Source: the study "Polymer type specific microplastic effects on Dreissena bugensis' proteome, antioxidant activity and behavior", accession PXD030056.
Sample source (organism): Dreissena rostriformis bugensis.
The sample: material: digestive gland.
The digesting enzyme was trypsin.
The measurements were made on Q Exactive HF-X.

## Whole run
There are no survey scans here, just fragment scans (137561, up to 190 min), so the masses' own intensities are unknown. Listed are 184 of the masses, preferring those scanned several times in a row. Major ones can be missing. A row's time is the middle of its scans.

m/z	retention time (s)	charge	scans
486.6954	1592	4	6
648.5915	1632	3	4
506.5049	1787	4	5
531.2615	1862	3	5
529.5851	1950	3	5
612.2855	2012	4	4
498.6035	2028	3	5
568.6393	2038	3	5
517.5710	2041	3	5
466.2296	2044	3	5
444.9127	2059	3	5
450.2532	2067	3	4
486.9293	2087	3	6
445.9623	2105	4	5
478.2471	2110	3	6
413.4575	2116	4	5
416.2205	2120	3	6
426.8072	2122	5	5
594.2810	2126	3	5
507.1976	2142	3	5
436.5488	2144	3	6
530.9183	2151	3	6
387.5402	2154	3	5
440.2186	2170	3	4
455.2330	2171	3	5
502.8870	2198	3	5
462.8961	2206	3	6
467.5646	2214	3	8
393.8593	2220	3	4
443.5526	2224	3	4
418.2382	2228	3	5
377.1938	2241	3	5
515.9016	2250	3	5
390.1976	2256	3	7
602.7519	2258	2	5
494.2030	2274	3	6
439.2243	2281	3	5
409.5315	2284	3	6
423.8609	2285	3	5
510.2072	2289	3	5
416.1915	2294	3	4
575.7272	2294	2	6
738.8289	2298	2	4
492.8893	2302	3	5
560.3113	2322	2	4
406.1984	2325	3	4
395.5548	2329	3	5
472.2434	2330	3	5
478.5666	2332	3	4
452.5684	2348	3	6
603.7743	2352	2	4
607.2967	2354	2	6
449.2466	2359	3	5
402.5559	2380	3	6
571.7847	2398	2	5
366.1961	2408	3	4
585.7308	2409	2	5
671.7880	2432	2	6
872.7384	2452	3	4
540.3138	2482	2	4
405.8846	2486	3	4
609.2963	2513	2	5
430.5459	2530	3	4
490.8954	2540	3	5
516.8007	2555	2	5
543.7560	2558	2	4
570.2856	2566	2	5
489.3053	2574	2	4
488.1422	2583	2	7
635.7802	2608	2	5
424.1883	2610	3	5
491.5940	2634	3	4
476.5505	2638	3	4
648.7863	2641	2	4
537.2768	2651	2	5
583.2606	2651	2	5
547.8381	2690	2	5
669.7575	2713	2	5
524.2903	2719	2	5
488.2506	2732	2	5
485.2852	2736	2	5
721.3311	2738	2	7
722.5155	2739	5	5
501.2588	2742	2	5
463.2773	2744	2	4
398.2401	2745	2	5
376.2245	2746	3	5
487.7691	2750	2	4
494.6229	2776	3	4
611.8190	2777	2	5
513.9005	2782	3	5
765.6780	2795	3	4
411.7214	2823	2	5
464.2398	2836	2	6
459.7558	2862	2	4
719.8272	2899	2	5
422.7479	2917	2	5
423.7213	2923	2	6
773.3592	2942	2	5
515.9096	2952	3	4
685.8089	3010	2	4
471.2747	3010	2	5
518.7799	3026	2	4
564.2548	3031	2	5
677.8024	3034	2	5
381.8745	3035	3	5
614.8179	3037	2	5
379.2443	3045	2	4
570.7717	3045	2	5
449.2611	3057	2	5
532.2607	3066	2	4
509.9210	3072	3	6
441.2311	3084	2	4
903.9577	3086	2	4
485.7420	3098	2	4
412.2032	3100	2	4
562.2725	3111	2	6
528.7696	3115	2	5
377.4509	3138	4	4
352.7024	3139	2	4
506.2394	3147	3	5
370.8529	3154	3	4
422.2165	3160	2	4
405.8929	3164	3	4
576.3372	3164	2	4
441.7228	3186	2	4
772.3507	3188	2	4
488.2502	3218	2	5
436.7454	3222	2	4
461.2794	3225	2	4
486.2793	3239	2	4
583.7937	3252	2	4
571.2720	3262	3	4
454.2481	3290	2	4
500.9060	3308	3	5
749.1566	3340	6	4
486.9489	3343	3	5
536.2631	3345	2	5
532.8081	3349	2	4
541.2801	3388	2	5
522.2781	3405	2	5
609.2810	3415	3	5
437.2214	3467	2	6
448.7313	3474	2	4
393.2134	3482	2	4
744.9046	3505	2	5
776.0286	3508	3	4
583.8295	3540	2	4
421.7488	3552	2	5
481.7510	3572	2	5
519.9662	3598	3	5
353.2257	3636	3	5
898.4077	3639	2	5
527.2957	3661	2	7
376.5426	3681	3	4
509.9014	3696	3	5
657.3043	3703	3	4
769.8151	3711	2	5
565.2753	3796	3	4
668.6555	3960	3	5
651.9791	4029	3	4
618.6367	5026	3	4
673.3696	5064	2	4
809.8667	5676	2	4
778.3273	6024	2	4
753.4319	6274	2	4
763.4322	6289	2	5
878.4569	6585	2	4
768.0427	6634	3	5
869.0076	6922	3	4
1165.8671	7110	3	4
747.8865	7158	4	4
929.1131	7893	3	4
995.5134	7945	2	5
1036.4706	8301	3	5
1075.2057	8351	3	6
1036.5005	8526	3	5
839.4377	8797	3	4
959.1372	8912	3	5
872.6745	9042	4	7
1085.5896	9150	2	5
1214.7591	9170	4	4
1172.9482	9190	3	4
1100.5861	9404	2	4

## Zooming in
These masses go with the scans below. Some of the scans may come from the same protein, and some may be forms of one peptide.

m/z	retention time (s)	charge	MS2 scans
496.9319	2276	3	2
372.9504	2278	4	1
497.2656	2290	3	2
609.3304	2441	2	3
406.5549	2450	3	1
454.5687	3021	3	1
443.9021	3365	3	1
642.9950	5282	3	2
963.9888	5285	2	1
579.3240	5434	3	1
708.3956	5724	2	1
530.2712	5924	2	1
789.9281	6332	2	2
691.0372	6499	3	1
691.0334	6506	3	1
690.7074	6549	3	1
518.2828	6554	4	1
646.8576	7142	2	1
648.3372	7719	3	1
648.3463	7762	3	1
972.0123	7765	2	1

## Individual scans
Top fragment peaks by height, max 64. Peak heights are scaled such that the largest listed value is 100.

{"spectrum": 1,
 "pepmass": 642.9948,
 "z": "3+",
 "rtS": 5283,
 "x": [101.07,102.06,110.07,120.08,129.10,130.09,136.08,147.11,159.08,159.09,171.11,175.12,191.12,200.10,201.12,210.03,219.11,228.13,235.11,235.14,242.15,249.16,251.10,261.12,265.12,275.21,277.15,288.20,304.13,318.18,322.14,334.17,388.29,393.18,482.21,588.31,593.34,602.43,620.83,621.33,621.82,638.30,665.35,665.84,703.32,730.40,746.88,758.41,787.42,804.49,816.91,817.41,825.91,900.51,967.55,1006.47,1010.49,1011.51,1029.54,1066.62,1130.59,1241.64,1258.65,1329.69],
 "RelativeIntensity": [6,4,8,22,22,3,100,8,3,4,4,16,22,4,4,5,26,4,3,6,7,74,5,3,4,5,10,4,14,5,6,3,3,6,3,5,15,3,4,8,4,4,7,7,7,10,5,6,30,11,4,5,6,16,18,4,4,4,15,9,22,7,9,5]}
Proposed peptide: YIGTYAQTELGHGTFIR (99%)
Annotated peaks:
y1 +R: 175.12
y2 +I: 288.20
y5 +GTF: 593.34
y6 +H: 730.40
y7 +G: 787.42
y8 +L: 900.51
y9 +E: 1029.54
y10 +T: 1130.59
y11 +Q: 1258.65
y12 +A: 1329.69
y12²⁺: 665.35
y13²⁺ +Y: 746.88
y15²⁺ +GT: 825.91
b2 +YI: 277.15
b3 +G: 334.17
y11-NH3: 1241.64
y11-H2O²⁺: 620.83
y15-H2O²⁺: 816.91
y15-NH3²⁺: 817.41
a2: 249.16
internal GT: 159.08
internal IG: 171.11
internal AQ: 200.10
internal YA: 235.11
internal TY: 265.12
internal GTY-H2O: 304.13
internal GTY: 322.14
internal GTYA: 393.18
imm(Q): 101.07
imm(E): 102.06
imm(H): 110.07
imm(F): 120.08
imm(Y): 136.08

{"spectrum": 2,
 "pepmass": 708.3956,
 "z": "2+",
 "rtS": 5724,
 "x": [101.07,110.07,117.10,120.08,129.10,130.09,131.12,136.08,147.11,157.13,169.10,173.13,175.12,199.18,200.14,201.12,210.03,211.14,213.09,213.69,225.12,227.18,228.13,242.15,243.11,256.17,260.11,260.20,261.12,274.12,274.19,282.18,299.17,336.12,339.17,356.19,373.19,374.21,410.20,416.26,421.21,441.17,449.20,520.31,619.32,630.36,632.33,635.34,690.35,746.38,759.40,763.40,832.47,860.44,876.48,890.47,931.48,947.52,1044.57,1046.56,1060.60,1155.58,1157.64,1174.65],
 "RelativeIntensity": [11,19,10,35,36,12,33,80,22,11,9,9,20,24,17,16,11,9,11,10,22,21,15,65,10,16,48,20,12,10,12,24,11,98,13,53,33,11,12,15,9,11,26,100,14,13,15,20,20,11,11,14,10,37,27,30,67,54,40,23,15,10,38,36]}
Proposed peptide: LQNIAIQDPYLK (99%)
Annotated peaks:
y1 +K: 147.11
y2 +L: 260.20
y4 +PY: 520.31
y5 +D: 635.34
y6 +Q: 763.40
y7 +I: 876.48
y8 +A: 947.52
y9 +I: 1060.60
y10 +N: 1174.65
b2 +LQ: 242.15
b3 +N: 356.19
y1-H2O: 129.10
y1-NH3: 130.09
b2-NH3: 225.12
b3-NH3: 339.17
internal NIA: 299.17
imm(Q): 101.07
imm(Y): 136.08

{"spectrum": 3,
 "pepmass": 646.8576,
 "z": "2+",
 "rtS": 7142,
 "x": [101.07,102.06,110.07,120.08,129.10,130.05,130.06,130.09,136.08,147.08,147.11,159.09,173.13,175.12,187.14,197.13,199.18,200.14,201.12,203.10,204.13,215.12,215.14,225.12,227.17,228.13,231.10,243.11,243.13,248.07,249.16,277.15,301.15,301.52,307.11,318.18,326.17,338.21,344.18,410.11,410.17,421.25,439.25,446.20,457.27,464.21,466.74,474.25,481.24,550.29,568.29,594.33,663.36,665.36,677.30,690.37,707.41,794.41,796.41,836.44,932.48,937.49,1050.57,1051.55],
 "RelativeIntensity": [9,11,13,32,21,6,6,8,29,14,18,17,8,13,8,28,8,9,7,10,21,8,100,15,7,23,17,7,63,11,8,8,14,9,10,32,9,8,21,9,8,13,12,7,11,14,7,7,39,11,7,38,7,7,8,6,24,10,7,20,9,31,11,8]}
Proposed peptide: ELLTEILYNGK (99%)
Annotated peaks:
y1 +K: 147.11
y2 +G: 204.13
y3 +N: 318.18
y4 +Y: 481.24
y5 +L: 594.33
y6 +I: 707.41
y7 +E: 836.44
y8 +T: 937.49
y9 +L: 1050.57
b2 +EL: 243.13
b4 +LT: 457.27
y1-H2O: 129.10
y1-NH3: 130.09
y3-NH3: 301.15
y4-NH3: 464.21
y6-NH3: 690.37
b2-H2O: 225.12
b3-H2O: 338.21
b4-H2O: 439.25
b5-H2O: 568.29
a1: 102.06
a2: 215.14
internal LL-CO: 199.18
internal TE-CO: 203.10
internal LL: 227.17
internal TE: 231.10
internal LY-CO: 249.16
internal LY: 277.15
internal LTE-H2O: 326.17
internal LTE: 344.18
imm(Y): 136.08

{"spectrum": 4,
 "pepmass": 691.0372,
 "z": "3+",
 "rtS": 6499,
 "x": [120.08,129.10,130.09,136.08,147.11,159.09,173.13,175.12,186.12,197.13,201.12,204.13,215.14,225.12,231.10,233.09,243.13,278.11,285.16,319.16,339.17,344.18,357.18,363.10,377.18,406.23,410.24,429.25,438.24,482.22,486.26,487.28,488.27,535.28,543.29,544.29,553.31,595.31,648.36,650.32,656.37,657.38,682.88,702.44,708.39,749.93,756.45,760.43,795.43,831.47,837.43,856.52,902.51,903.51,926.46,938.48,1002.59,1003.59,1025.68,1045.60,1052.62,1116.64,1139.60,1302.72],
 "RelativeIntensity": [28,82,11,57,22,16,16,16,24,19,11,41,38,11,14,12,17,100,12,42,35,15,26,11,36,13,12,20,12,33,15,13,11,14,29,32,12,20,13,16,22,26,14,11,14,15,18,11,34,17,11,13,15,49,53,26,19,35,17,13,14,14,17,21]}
Proposed peptide: KSATFDKELLTEILYN[Deamidated]GK (99%)
Annotated peaks:
y1 +K: 147.11
y2 +G: 204.13
y3 +N[Deamidated]: 319.16
y4 +Y: 482.22
y5 +L: 595.31
y6 +I: 708.39
y7 +E: 837.43
y8 +T: 938.48
y1-H2O: 129.10
y1-NH3: 130.09
y2-H2O: 186.12
internal LTE: 344.18
imm(F): 120.08
imm(Y): 136.08

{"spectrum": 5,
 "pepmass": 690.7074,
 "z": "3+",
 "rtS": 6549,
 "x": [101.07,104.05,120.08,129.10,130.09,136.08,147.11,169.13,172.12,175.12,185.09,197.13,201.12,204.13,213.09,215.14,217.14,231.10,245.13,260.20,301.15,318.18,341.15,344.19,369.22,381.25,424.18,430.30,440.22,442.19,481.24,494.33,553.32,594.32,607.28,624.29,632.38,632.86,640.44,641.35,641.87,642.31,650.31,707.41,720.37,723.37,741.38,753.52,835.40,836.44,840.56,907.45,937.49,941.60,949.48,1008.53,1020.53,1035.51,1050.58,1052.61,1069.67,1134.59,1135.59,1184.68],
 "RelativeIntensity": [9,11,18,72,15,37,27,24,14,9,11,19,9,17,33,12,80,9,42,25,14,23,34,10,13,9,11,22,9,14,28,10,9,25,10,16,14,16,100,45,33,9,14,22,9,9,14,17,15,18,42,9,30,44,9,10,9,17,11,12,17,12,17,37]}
Compared with scan 4, the neutral mass is about 0.99 Da lighter. The peaks in common include that scan's y1 and y2. Shifted by that mass: that scan's y3 to 318.18, y4 to 481.24, y5 to 594.32, y6 to 707.41, y7 to 836.44.
Proposed peptide: KSATFDKELLTEILYNGK (99%)
Annotated peaks:
y1 +K: 147.11
y2 +G: 204.13
y3 +N: 318.18
y4 +Y: 481.24
y5 +L: 594.32
y6 +I: 707.41
y7 +E: 836.44
y8 +T: 937.49
y9 +L: 1050.58
b6: 650.31
b8 +KE: 907.45
b9 +L: 1020.53
y1-H2O: 129.10
y1-NH3: 130.09
y3-NH3: 301.15
imm(F): 120.08
imm(Y): 136.08

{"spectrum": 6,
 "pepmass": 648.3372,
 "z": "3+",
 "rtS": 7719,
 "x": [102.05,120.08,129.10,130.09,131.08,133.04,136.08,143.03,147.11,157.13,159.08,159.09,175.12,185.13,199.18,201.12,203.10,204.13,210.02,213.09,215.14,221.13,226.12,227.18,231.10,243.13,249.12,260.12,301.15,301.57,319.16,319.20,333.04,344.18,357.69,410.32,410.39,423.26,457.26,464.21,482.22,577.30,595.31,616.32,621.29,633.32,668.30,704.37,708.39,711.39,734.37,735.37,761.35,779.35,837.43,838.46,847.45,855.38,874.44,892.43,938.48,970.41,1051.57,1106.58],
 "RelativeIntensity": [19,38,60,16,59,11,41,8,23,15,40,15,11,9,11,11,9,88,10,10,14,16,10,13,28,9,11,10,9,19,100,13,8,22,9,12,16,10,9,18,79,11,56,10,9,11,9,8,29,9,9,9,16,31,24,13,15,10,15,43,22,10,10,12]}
Relative to scan 4, the neutral mass is about 128.10 Da lighter. Shared peaks include that scan's y1, y2, y3, y4, y5, y6, y7 and y8.
Proposed peptide: SATFDKELLTEILYN[Deamidated]GK (99%)
Annotated peaks:
y1 +K: 147.11
y2 +G: 204.13
y3 +N[Deamidated]: 319.16
y4 +Y: 482.22
y5 +L: 595.31
y6 +I: 708.39
y7 +E: 837.43
y8 +T: 938.48
y9 +L: 1051.57
b2 +SA: 159.08
b3 +T: 260.12
b7: 779.35
b8 +L: 892.43
y1-H2O: 129.10
y1-NH3: 130.09
y3-H2O: 301.15
y4-H2O: 464.21
b7-H2O: 761.35
b8-H2O: 874.44
a2: 131.08
internal LL-CO: 199.18
internal TE-CO: 203.10
internal TE-H2O: 213.09
internal LT: 215.14
internal TF-CO: 221.13
internal LL: 227.18
internal TE: 231.10
internal EL: 243.13
internal TF: 249.12
internal LTE: 344.18
internal ELLT: 457.26
imm(E): 102.05
imm(F): 120.08
imm(Y): 136.08

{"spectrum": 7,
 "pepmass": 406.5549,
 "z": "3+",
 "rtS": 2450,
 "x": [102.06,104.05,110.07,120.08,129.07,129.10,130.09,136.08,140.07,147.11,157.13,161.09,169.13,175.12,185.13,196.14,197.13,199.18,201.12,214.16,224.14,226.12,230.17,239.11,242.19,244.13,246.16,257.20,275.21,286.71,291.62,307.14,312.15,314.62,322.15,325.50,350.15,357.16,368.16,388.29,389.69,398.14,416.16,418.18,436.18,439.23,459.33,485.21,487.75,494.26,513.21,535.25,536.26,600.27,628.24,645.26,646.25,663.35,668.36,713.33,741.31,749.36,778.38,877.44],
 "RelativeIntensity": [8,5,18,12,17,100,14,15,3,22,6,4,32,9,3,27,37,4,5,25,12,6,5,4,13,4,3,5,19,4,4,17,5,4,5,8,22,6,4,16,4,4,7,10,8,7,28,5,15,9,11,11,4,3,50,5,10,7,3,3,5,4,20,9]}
Proposed peptide: ETHYDIALKK (99%)
Annotated peaks:
y1 +K: 147.11
y2 +K: 275.21
y3 +L: 388.29
y4 +A: 459.33
y4²⁺: 230.17
y5²⁺ +I: 286.71
b3 +ETH: 368.16
b5 +YD: 646.25
y1-H2O: 129.10
y1-NH3: 130.09
y2-H2O: 257.20
b3-H2O: 350.15
b4-H2O: 513.21
b5-H2O: 628.24
b5-H2O²⁺: 314.62
b6-H2O: 741.31
a1: 102.06
internal HYD: 416.16
imm(H): 110.07
imm(Y): 136.08
Probably mixed in: QIPVDKVEC[Carbamidomethyl]K (3+), giving y2 307.14, y3 436.18, y4 535.25, y5 663.35, y6 778.38, y7 877.44

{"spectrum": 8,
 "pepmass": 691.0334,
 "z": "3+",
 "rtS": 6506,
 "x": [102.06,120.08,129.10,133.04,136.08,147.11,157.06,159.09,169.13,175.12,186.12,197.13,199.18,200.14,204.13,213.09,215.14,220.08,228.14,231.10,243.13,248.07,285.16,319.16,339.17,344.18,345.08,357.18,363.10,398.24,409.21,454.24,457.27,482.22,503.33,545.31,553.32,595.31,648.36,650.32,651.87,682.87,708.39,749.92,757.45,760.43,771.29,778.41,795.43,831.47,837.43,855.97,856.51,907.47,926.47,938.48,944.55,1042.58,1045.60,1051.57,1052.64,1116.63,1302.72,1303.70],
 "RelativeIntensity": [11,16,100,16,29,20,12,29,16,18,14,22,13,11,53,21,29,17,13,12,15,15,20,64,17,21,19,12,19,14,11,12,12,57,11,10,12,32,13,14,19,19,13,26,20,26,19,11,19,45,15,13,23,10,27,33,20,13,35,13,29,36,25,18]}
The same precursor as scan 4 and at about the same time. Shared peaks include that scan's y1, y2, y3, y4, y5, y6, y7 and y8.
Proposed peptide: KSATFDKELLTEILYN[Deamidated]GK (99%)
Annotated peaks:
y1 +K: 147.11
y2 +G: 204.13
y3 +N[Deamidated]: 319.16
y4 +Y: 482.22
y5 +L: 595.31
y6 +I: 708.39
y7 +E: 837.43
y8 +T: 938.48
y9 +L: 1051.57
b6: 650.32
b7 +K: 778.41
y1-H2O: 129.10
y2-H2O: 186.12
internal LTE: 344.18
internal ELLT: 457.27
imm(E): 102.06
imm(F): 120.08
imm(Y): 136.08

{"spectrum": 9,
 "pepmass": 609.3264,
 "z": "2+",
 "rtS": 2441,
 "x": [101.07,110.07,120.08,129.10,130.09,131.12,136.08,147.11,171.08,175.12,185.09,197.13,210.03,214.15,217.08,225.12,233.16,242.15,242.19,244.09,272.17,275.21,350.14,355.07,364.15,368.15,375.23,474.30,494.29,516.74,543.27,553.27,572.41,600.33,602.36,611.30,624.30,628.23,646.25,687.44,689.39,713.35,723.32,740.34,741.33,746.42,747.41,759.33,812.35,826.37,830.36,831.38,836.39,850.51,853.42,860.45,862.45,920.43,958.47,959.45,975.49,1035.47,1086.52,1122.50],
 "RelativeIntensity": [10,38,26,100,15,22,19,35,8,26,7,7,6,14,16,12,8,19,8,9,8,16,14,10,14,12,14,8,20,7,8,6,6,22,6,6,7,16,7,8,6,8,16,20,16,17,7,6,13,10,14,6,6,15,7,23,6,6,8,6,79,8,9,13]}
The same neutral mass as scan 7, at another charge and at about the same time. Recurring here: scan 7's b3, b5, y1 and y2.
Proposed peptide: ETHYDIALKK (99%)
Annotated peaks:
y1 +K: 147.11
y2 +K: 275.21
y5 +IAL: 572.41
y6 +D: 687.44
y7 +Y: 850.51
y8²⁺ +H: 494.29
b3 +ETH: 368.15
b5 +YD: 646.25
b6 +I: 759.33
b7 +A: 830.36
y1-H2O: 129.10
y1-NH3: 130.09
b3-H2O: 350.14
b5-H2O: 628.23
b6-H2O: 741.33
b7-H2O: 812.35
precursor-H2O²⁺: 600.33
imm(H): 110.07
imm(Y): 136.08

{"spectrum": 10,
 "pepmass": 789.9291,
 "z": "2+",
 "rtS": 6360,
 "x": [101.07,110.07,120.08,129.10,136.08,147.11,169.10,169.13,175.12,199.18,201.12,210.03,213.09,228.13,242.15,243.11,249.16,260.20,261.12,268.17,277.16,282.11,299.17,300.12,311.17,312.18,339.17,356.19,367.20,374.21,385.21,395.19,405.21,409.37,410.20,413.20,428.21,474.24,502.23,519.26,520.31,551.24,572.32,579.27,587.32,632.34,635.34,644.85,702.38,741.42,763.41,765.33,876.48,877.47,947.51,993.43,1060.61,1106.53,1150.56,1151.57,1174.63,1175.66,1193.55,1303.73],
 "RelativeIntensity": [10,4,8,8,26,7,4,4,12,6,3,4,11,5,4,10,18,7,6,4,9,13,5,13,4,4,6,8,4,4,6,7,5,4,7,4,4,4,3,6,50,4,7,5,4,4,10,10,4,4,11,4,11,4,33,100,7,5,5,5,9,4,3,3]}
Compared with scan 2, this peptide measures about 163.07 Da heavier. Recurring here: scan 2's y2, y4, y5, y6, y7, y8, y9 and y10. Moved by the same mass: scan 2's b2 to 405.21 (b3 here), b3 to 519.26 (b4 here).
Proposed peptide: YLQNIAIQDPYLK (99%)
Annotated peaks:
y1 +K: 147.11
y2 +L: 260.20
y4 +PY: 520.31
y5 +D: 635.34
y6 +Q: 763.41
y7 +I: 876.48
y8 +A: 947.51
y9 +I: 1060.61
y10 +N: 1174.63
b2 +YL: 277.16
b3 +Q: 405.21
b4 +N: 519.26
b5 +I: 632.34
y1-H2O: 129.10
b4-NH3: 502.23
a2: 249.16
internal NIA: 299.17
internal LQN: 356.19
internal PYL: 374.21
internal AIQD: 428.21
imm(Q): 101.07
imm(Y): 136.08

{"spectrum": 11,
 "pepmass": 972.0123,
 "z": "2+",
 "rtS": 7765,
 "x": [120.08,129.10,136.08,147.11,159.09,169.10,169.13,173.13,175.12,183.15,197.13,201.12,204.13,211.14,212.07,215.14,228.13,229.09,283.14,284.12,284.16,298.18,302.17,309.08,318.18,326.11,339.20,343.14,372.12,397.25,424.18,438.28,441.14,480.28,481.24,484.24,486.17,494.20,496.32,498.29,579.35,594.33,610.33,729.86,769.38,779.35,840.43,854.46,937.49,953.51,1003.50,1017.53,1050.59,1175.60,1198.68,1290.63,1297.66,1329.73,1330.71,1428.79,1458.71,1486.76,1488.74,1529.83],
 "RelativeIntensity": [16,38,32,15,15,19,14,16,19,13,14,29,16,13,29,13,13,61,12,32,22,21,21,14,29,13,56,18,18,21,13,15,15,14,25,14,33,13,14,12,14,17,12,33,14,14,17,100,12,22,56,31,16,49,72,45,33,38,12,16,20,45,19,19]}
Proposed peptide: SATFDKELLTEILYNGK with an M+1 precursor (85%)
Annotated peaks:
y1 +K: 147.11
y2 +G: 204.13
y3 +N: 318.18
y4 +Y: 481.24
y5 +L: 594.33
y8 +TEI: 937.49
y9 +L: 1050.59
b7: 779.35
y1-H2O: 129.10
b12-H2O: 1330.71
imm(F): 120.08
imm(Y): 136.08

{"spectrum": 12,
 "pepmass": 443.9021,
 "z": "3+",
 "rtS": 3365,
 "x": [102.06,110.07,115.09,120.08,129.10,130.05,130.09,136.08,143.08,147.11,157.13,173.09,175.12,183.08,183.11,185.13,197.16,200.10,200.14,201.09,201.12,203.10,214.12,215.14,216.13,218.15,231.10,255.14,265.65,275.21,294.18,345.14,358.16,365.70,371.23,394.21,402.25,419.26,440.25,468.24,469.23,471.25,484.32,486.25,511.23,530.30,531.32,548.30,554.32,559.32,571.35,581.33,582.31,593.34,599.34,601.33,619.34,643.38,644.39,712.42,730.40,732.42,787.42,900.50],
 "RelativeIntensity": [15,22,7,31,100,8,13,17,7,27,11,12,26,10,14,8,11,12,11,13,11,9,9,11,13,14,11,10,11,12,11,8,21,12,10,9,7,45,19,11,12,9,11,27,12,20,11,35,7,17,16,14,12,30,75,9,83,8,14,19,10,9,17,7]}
Relative to scan 1, the neutral mass is about 597.28 Da lighter. The peaks in common include that scan's y1, y5, y6, y7 and y8.
Proposed peptide: AQTELGHGTFIR (90%)
Annotated peaks:
y1 +R: 175.12
y5: 593.34
y6 +H: 730.40
y6²⁺: 365.70
y7 +G: 787.42
y7²⁺: 394.21
y8 +L: 900.50
b2 +AQ: 200.10
b2-NH3: 183.08
imm(E): 102.06
imm(H): 110.07
imm(F): 120.08

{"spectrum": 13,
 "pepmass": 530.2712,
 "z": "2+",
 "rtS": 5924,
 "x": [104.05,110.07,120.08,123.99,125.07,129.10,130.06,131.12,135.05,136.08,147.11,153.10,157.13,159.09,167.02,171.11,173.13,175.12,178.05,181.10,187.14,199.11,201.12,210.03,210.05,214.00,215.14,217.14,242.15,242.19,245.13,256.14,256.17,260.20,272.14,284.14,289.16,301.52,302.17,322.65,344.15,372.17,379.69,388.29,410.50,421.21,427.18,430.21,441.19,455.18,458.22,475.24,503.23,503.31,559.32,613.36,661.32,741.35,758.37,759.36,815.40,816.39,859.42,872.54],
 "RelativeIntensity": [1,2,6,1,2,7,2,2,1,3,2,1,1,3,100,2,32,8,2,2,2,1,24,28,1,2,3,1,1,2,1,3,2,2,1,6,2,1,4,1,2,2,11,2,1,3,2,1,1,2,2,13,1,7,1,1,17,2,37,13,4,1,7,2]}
Proposed peptide: SLTPWWNR (99%)
Annotated peaks:
y1 +R: 175.12
y2 +N: 289.16
y3 +W: 475.24
y4 +W: 661.32
y5 +P: 758.37
y5²⁺: 379.69
y6 +T: 859.42
y6²⁺: 430.21
b2 +SL: 201.12
b3 +T: 302.17
y2-NH3: 272.14
y3-NH3: 458.22
y4-NH3²⁺: 322.65
y5-NH3: 741.35
y6-H2O²⁺: 421.21
a2: 173.13
internal TP-CO: 171.11
internal TP-H2O: 181.10
internal LT-CO: 187.14
internal TP: 199.11
internal LT: 215.14
internal PW: 284.14
imm(W): 159.09

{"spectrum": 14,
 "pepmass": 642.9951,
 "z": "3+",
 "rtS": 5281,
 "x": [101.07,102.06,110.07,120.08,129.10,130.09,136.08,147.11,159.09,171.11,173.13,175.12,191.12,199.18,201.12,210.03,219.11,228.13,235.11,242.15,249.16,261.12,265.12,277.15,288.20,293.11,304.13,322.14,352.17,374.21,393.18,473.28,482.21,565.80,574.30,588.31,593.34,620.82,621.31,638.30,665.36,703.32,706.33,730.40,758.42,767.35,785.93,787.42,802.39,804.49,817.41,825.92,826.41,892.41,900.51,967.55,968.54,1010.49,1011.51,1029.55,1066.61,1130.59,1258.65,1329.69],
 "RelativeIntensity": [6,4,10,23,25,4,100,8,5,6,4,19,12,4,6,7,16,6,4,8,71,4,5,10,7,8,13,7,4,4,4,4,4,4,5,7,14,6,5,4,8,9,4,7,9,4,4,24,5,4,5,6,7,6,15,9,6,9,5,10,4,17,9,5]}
Same precursor as scan 1 and at about the same time. Recurring here: scan 1's y7, y8, y9, y10, y11, y12, y12²⁺ and y15²⁺.
Proposed peptide: YIGTYAQTELGHGTFIR (99%)
Annotated peaks:
y1 +R: 175.12
y2 +I: 288.20
y5 +GTF: 593.34
y6 +H: 730.40
y7 +G: 787.42
y8 +L: 900.51
y9 +E: 1029.55
y10 +T: 1130.59
y10²⁺: 565.80
y11 +Q: 1258.65
y12 +A: 1329.69
y12²⁺: 665.36
y15²⁺ +GTY: 825.92
b2 +YI: 277.15
y11-H2O²⁺: 620.82
y11-NH3²⁺: 621.31
y15-NH3²⁺: 817.41
a2: 249.16
internal IG: 171.11
internal YA: 235.11
internal TY: 265.12
internal GTY-H2O: 304.13
internal GTY: 322.14
internal GTYA: 393.18
imm(Q): 101.07
imm(E): 102.06
imm(H): 110.07
imm(F): 120.08
imm(Y): 136.08
y15²⁺ iso1: 826.41

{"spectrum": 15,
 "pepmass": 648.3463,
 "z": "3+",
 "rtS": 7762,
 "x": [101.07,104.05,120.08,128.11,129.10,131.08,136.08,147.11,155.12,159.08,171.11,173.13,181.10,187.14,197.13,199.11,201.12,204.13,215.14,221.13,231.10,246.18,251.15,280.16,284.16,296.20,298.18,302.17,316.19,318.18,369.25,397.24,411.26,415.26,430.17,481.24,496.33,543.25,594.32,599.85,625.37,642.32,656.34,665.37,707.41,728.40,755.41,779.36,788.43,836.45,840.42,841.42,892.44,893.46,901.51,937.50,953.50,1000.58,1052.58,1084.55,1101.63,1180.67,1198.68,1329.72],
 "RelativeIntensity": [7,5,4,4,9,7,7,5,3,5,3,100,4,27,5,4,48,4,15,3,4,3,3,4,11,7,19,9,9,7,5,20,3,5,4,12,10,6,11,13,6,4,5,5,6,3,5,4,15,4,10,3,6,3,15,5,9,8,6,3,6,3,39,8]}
Proposed peptide: SATFDKELLTEILYNGK with an M+1 precursor (99%)
Annotated peaks:
y1 +K: 147.11
y2 +G: 204.13
y3 +N: 318.18
y4 +Y: 481.24
y5 +L: 594.32
y6 +I: 707.41
y7 +E: 836.45
y8 +T: 937.50
b2 +SA: 159.08
b7: 779.36
b8 +L: 892.44
y1-H2O: 129.10
a2: 131.08
imm(F): 120.08
imm(Y): 136.08

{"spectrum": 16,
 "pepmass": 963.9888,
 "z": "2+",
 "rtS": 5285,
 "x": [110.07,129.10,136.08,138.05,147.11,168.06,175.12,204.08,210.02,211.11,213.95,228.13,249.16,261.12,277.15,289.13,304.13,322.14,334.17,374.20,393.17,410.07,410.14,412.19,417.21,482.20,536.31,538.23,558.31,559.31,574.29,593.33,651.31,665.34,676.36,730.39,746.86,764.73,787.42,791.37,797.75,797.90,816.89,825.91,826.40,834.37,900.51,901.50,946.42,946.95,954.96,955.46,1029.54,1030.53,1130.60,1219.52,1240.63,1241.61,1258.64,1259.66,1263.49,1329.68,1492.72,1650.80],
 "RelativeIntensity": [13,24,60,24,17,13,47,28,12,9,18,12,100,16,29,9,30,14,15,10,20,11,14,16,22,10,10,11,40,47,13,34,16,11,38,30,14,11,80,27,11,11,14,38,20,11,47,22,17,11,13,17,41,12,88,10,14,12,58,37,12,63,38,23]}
The same neutral mass as scan 14, in a different charge state and at about the same time. Recurring here: scan 14's y6, y7, y8, y9, y10, y11, y12 and y15²⁺.
Proposed peptide: YIGTYAQTELGHGTFIR (99%)
Annotated peaks:
y1 +R: 175.12
y4 +TFI: 536.31
y5 +G: 593.33
y6 +H: 730.39
y7 +G: 787.42
y8 +L: 900.51
y9 +E: 1029.54
y10 +T: 1130.60
y11 +Q: 1258.64
y12 +A: 1329.68
y12²⁺: 665.34
y15 +GTY: 1650.80
y15²⁺: 825.91
b2 +YI: 277.15
b3 +G: 334.17
b14: 1492.72
b14²⁺: 746.86
y11-H2O: 1240.63
y11-NH3: 1241.61
y15-H2O²⁺: 816.89
b4-H2O: 417.21
b6-H2O: 651.31
a2: 249.16
precursor-H2O²⁺: 954.96
precursor-NH3²⁺: 955.46
internal GTY-H2O: 304.13
internal GTY: 322.14
internal GTYA: 393.17
imm(H): 110.07
imm(Y): 136.08

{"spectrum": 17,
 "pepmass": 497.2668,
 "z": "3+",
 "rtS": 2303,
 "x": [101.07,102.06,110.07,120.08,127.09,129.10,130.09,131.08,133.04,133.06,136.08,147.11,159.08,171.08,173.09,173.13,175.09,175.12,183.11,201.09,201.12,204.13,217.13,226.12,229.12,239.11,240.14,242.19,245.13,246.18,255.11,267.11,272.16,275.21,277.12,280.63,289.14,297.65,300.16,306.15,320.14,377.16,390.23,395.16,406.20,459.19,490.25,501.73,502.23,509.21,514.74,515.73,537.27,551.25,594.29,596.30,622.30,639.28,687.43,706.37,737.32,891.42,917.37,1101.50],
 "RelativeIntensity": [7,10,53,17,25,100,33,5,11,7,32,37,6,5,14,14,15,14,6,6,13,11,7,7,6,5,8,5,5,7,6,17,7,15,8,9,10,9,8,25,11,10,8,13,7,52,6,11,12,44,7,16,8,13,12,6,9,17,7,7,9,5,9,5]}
Proposed peptide: DRETHYDIALKK with an M+1 precursor (99%)
Annotated peaks:
y1 +K: 147.11
y2 +K: 275.21
y6: 687.43
b5: 639.28
b5²⁺: 320.14
b7 +YD: 917.37
b7²⁺: 459.19
b8²⁺ +I: 515.73
b9 +A: 1101.50
b9²⁺: 551.25
y1-H2O: 129.10
y1-NH3: 130.09
b2-NH3: 255.11
internal DIA: 300.16
imm(E): 102.06
imm(H): 110.07
imm(Y): 136.08

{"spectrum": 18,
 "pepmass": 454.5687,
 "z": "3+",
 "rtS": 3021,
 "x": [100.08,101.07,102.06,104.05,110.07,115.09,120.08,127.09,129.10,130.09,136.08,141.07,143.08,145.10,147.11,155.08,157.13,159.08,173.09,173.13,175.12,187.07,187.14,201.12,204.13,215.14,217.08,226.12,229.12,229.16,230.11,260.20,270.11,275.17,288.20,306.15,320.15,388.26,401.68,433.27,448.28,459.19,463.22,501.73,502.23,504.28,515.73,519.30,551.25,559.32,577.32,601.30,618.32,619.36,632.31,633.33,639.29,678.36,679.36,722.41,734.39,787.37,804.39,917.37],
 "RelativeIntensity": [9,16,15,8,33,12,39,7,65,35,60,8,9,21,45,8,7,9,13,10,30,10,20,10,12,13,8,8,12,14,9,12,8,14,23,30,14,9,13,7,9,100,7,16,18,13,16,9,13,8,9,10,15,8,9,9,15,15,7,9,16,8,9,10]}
Proposed peptide: DRETHYDIALK with an M+1 precursor (99%)
Annotated peaks:
y1 +K: 147.11
y2 +L: 260.20
y6: 722.41
b4: 502.23
b5 +H: 639.29
b5²⁺: 320.15
b6²⁺ +Y: 401.68
b7 +D: 917.37
b7²⁺: 459.19
b8²⁺ +I: 515.73
b9²⁺ +A: 551.25
y1-H2O: 129.10
y1-NH3: 130.09
internal YDIA: 463.22
imm(E): 102.06
imm(H): 110.07
imm(Y): 136.08

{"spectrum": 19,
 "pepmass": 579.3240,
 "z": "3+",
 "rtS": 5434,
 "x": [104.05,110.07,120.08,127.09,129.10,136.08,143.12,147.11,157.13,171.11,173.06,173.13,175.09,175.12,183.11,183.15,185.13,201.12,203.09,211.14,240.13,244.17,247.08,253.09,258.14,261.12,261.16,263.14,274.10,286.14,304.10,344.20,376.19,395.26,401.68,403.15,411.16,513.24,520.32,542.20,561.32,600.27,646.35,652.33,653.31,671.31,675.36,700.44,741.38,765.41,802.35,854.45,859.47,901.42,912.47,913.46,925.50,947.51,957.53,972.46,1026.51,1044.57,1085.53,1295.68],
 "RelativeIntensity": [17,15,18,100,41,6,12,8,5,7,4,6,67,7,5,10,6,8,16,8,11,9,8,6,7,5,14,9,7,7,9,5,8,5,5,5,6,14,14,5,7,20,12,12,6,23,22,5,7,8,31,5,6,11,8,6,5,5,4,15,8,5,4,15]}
Proposed peptide: RYLQNIAIQDPYLK with an M+1 precursor (75%)
Annotated peaks:
y1 +K: 147.11
y4 +PYL: 520.32
y8: 947.51
b4: 561.32
b5 +N: 675.36
b7 +IA: 859.47
y1-H2O: 129.10
b11-NH3: 1295.68
imm(Y): 136.08

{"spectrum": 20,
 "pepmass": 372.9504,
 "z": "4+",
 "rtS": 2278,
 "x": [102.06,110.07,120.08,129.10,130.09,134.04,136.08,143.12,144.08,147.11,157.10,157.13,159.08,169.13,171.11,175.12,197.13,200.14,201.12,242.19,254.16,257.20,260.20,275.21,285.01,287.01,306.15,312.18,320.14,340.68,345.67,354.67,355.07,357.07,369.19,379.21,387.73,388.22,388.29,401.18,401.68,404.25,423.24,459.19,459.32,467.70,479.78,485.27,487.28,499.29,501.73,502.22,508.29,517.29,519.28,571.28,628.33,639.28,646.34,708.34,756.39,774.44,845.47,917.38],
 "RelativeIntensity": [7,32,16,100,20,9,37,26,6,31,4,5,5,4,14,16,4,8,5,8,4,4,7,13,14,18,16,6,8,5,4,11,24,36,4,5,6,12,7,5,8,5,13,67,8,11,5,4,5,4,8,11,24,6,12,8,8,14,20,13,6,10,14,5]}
Relative to scan 7, the neutral mass is about 271.13 Da heavier. The peaks in common include that scan's y1, y2, y3 and y4. Moved by the same mass: scan 7's b3 to 639.28 (b5 here), b5 to 917.38 (b7 here).
Proposed peptide: DRETHYDIALKK (99%)
Annotated peaks:
y1 +K: 147.11
y2 +K: 275.21
y3 +L: 388.29
y4 +A: 459.32
b3 +DRE: 401.18
b4 +T: 502.22
b5 +H: 639.28
b5²⁺: 320.14
b6²⁺ +Y: 401.68
b7 +D: 917.38
b7²⁺: 459.19
y1-H2O: 129.10
y1-NH3: 130.09
y2-H2O: 257.20
imm(E): 102.06
imm(H): 110.07
imm(Y): 136.08

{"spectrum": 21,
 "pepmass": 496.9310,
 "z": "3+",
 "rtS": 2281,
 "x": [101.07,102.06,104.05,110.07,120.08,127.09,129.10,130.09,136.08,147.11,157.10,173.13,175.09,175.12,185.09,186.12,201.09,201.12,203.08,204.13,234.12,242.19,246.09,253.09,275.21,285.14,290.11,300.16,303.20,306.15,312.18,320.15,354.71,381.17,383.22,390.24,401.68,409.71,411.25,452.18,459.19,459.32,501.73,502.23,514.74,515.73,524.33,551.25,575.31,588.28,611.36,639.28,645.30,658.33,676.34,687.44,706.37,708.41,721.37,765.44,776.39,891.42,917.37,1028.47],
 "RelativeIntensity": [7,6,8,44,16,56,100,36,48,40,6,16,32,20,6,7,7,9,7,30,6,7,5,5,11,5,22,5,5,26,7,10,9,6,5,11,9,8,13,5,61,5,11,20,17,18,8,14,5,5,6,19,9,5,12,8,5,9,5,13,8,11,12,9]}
The same neutral mass as scan 20, in a different charge state and at about the same time. Recurring here: scan 20's b5, b5²⁺, b6²⁺, b7, b7²⁺, y1, y2 and y4.
Proposed peptide: DRETHYDIALKK (99%)
Annotated peaks:
y1 +K: 147.11
y2 +K: 275.21
y4 +AL: 459.32
y6 +DI: 687.44
b4: 502.23
b5 +H: 639.28
b5²⁺: 320.15
b6²⁺ +Y: 401.68
b7 +D: 917.37
b7²⁺: 459.19
b8²⁺ +I: 515.73
b9²⁺ +A: 551.25
y1-H2O: 129.10
y1-NH3: 130.09
internal DIA: 300.16
imm(E): 102.06
imm(H): 110.07
imm(Y): 136.08

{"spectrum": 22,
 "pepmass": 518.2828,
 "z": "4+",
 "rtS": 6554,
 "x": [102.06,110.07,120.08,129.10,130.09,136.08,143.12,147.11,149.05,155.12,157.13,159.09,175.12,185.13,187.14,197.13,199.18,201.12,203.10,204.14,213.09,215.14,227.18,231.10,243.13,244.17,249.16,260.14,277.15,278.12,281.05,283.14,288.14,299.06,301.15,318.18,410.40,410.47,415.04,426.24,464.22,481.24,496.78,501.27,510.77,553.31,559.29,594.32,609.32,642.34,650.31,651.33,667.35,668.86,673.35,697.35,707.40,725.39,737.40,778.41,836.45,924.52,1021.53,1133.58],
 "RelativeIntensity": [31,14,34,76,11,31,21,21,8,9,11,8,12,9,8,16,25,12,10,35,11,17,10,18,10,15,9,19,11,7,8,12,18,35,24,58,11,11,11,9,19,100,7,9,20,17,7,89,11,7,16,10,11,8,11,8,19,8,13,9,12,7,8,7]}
Same neutral mass as scan 5, in a different charge state and at about the same time. The peaks in common include scan 5's b6, y1, y2, y3, y4, y5, y6 and y7.
Proposed peptide: KSATFDKELLTEILYNGK (99%)
Annotated peaks:
y1 +K: 147.11
y2 +G: 204.14
y3 +N: 318.18
y4 +Y: 481.24
y5 +L: 594.32
y6 +I: 707.40
y7 +E: 836.45
b6: 650.31
b7 +K: 778.41
b7³⁺: 260.14
b9²⁺ +EL: 510.77
y1-H2O: 129.10
y1-NH3: 130.09
y3-NH3: 301.15
y4-NH3: 464.22
b11-NH3²⁺: 609.32
b12-H2O²⁺: 673.35
internal LT-CO: 187.14
internal LT-H2O: 197.13
internal LL-CO: 199.18
internal TE-CO: 203.10
internal TE-H2O: 213.09
internal LT: 215.14
internal LL: 227.18
internal TE: 231.10
internal EL: 243.13
internal LY-CO: 249.16
internal LY: 277.15
imm(E): 102.06
imm(F): 120.08
imm(Y): 136.08

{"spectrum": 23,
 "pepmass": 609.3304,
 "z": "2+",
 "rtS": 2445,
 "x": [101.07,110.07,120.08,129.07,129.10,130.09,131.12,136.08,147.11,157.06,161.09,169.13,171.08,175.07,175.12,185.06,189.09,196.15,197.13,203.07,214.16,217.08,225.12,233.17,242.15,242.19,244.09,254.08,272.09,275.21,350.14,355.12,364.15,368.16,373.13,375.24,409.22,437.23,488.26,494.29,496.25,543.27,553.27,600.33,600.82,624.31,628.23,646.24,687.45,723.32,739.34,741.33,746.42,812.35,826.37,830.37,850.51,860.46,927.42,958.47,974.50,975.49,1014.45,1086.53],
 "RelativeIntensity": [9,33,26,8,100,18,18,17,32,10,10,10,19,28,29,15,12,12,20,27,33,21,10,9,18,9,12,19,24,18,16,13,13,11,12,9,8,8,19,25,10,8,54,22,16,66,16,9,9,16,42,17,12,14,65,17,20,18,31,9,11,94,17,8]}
Same neutral mass as scan 7, in a different charge state and at about the same time. Shared peaks include that scan's b3, b5, y1 and y2.
Proposed peptide: ETHYDIALKK (99%)
Annotated peaks:
y1 +K: 147.11
y2 +K: 275.21
y6: 687.45
y7 +Y: 850.51
y8²⁺ +H: 494.29
b3 +ETH: 368.16
b5 +YD: 646.24
b7 +IA: 830.37
y1-H2O: 129.10
y1-NH3: 130.09
b3-H2O: 350.14
b5-H2O: 628.23
b7-H2O: 812.35
precursor-H2O²⁺: 600.33
precursor-NH3²⁺: 600.82
imm(H): 110.07
imm(Y): 136.08
Probably mixed in: DSSTSDAGSFSR (2+), giving y1 175.12, b2 203.07, y3 409.22, y4 496.25, y5 553.27, y6 624.31, y7 739.34, y8 826.37, y9 927.42, y10 1014.45

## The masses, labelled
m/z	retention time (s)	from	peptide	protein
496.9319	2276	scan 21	DRETHYDIALKK	Acyl-coenzyme A oxidase (A0A9D4DHL7)
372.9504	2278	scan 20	DRETHYDIALKK	Acyl-coenzyme A oxidase (A0A9D4DHL7)
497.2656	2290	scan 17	DRETHYDIALKK with an M+1 precursor	Acyl-coenzyme A oxidase (A0A9D4DHL7)
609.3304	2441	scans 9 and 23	ETHYDIALKK	Acyl-coenzyme A oxidase (A0A9D4DHL7)
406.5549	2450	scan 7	ETHYDIALKK	Acyl-coenzyme A oxidase (A0A9D4DHL7)
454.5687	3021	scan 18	DRETHYDIALK with an M+1 precursor	Acyl-coenzyme A oxidase (A0A9D4DHL7)
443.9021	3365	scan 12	AQTELGHGTFIR	Acyl-coenzyme A oxidase (A0A9D4DHL7)
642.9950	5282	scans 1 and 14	YIGTYAQTELGHGTFIR	Acyl-coenzyme A oxidase (A0A9D4DHL7)
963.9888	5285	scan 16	YIGTYAQTELGHGTFIR	Acyl-coenzyme A oxidase (A0A9D4DHL7)
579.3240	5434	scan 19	RYLQNIAIQDPYLK with an M+1 precursor (uncertain)	Acyl-coenzyme A oxidase (A0A9D4DHL7), if the peptide is right
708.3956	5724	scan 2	LQNIAIQDPYLK	Acyl-coenzyme A oxidase (A0A9D4DHL7)
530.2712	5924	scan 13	SLTPWWNR	Acyl-coenzyme A oxidase (A0A9D4DHL7)
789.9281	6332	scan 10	YLQNIAIQDPYLK	Acyl-coenzyme A oxidase (A0A9D4DHL7)
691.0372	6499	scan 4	KSATFDKELLTEILYN[Deamidated]GK	Acyl-coenzyme A oxidase (A0A9D4DHL7)
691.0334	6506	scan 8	KSATFDKELLTEILYN[Deamidated]GK	Acyl-coenzyme A oxidase (A0A9D4DHL7)
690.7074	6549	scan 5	KSATFDKELLTEILYNGK	Acyl-coenzyme A oxidase (A0A9D4DHL7)
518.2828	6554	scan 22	KSATFDKELLTEILYNGK	Acyl-coenzyme A oxidase (A0A9D4DHL7)
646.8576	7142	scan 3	ELLTEILYNGK	Acyl-coenzyme A oxidase (A0A9D4DHL7)
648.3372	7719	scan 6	SATFDKELLTEILYN[Deamidated]GK	Acyl-coenzyme A oxidase (A0A9D4DHL7)
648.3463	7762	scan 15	SATFDKELLTEILYNGK with an M+1 precursor	Acyl-coenzyme A oxidase (A0A9D4DHL7)
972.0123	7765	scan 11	SATFDKELLTEILYNGK with an M+1 precursor	Acyl-coenzyme A oxidase (A0A9D4DHL7)

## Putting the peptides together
- Scans 1, 2, 3, 4, 5, 6, 7, 8, 9, 10, 11, 12, 13, 14, 15, 16, 17, 18, 20, 21, 22 and 23: 11 peptides of Acyl-coenzyme A oxidase (DPMN_183113, A0A9D4DHL7, Dreissena polymorpha). These scans cover residues 37-54, 62-94 and 160-176 of its 556 residues. Scan 19 may belong here too.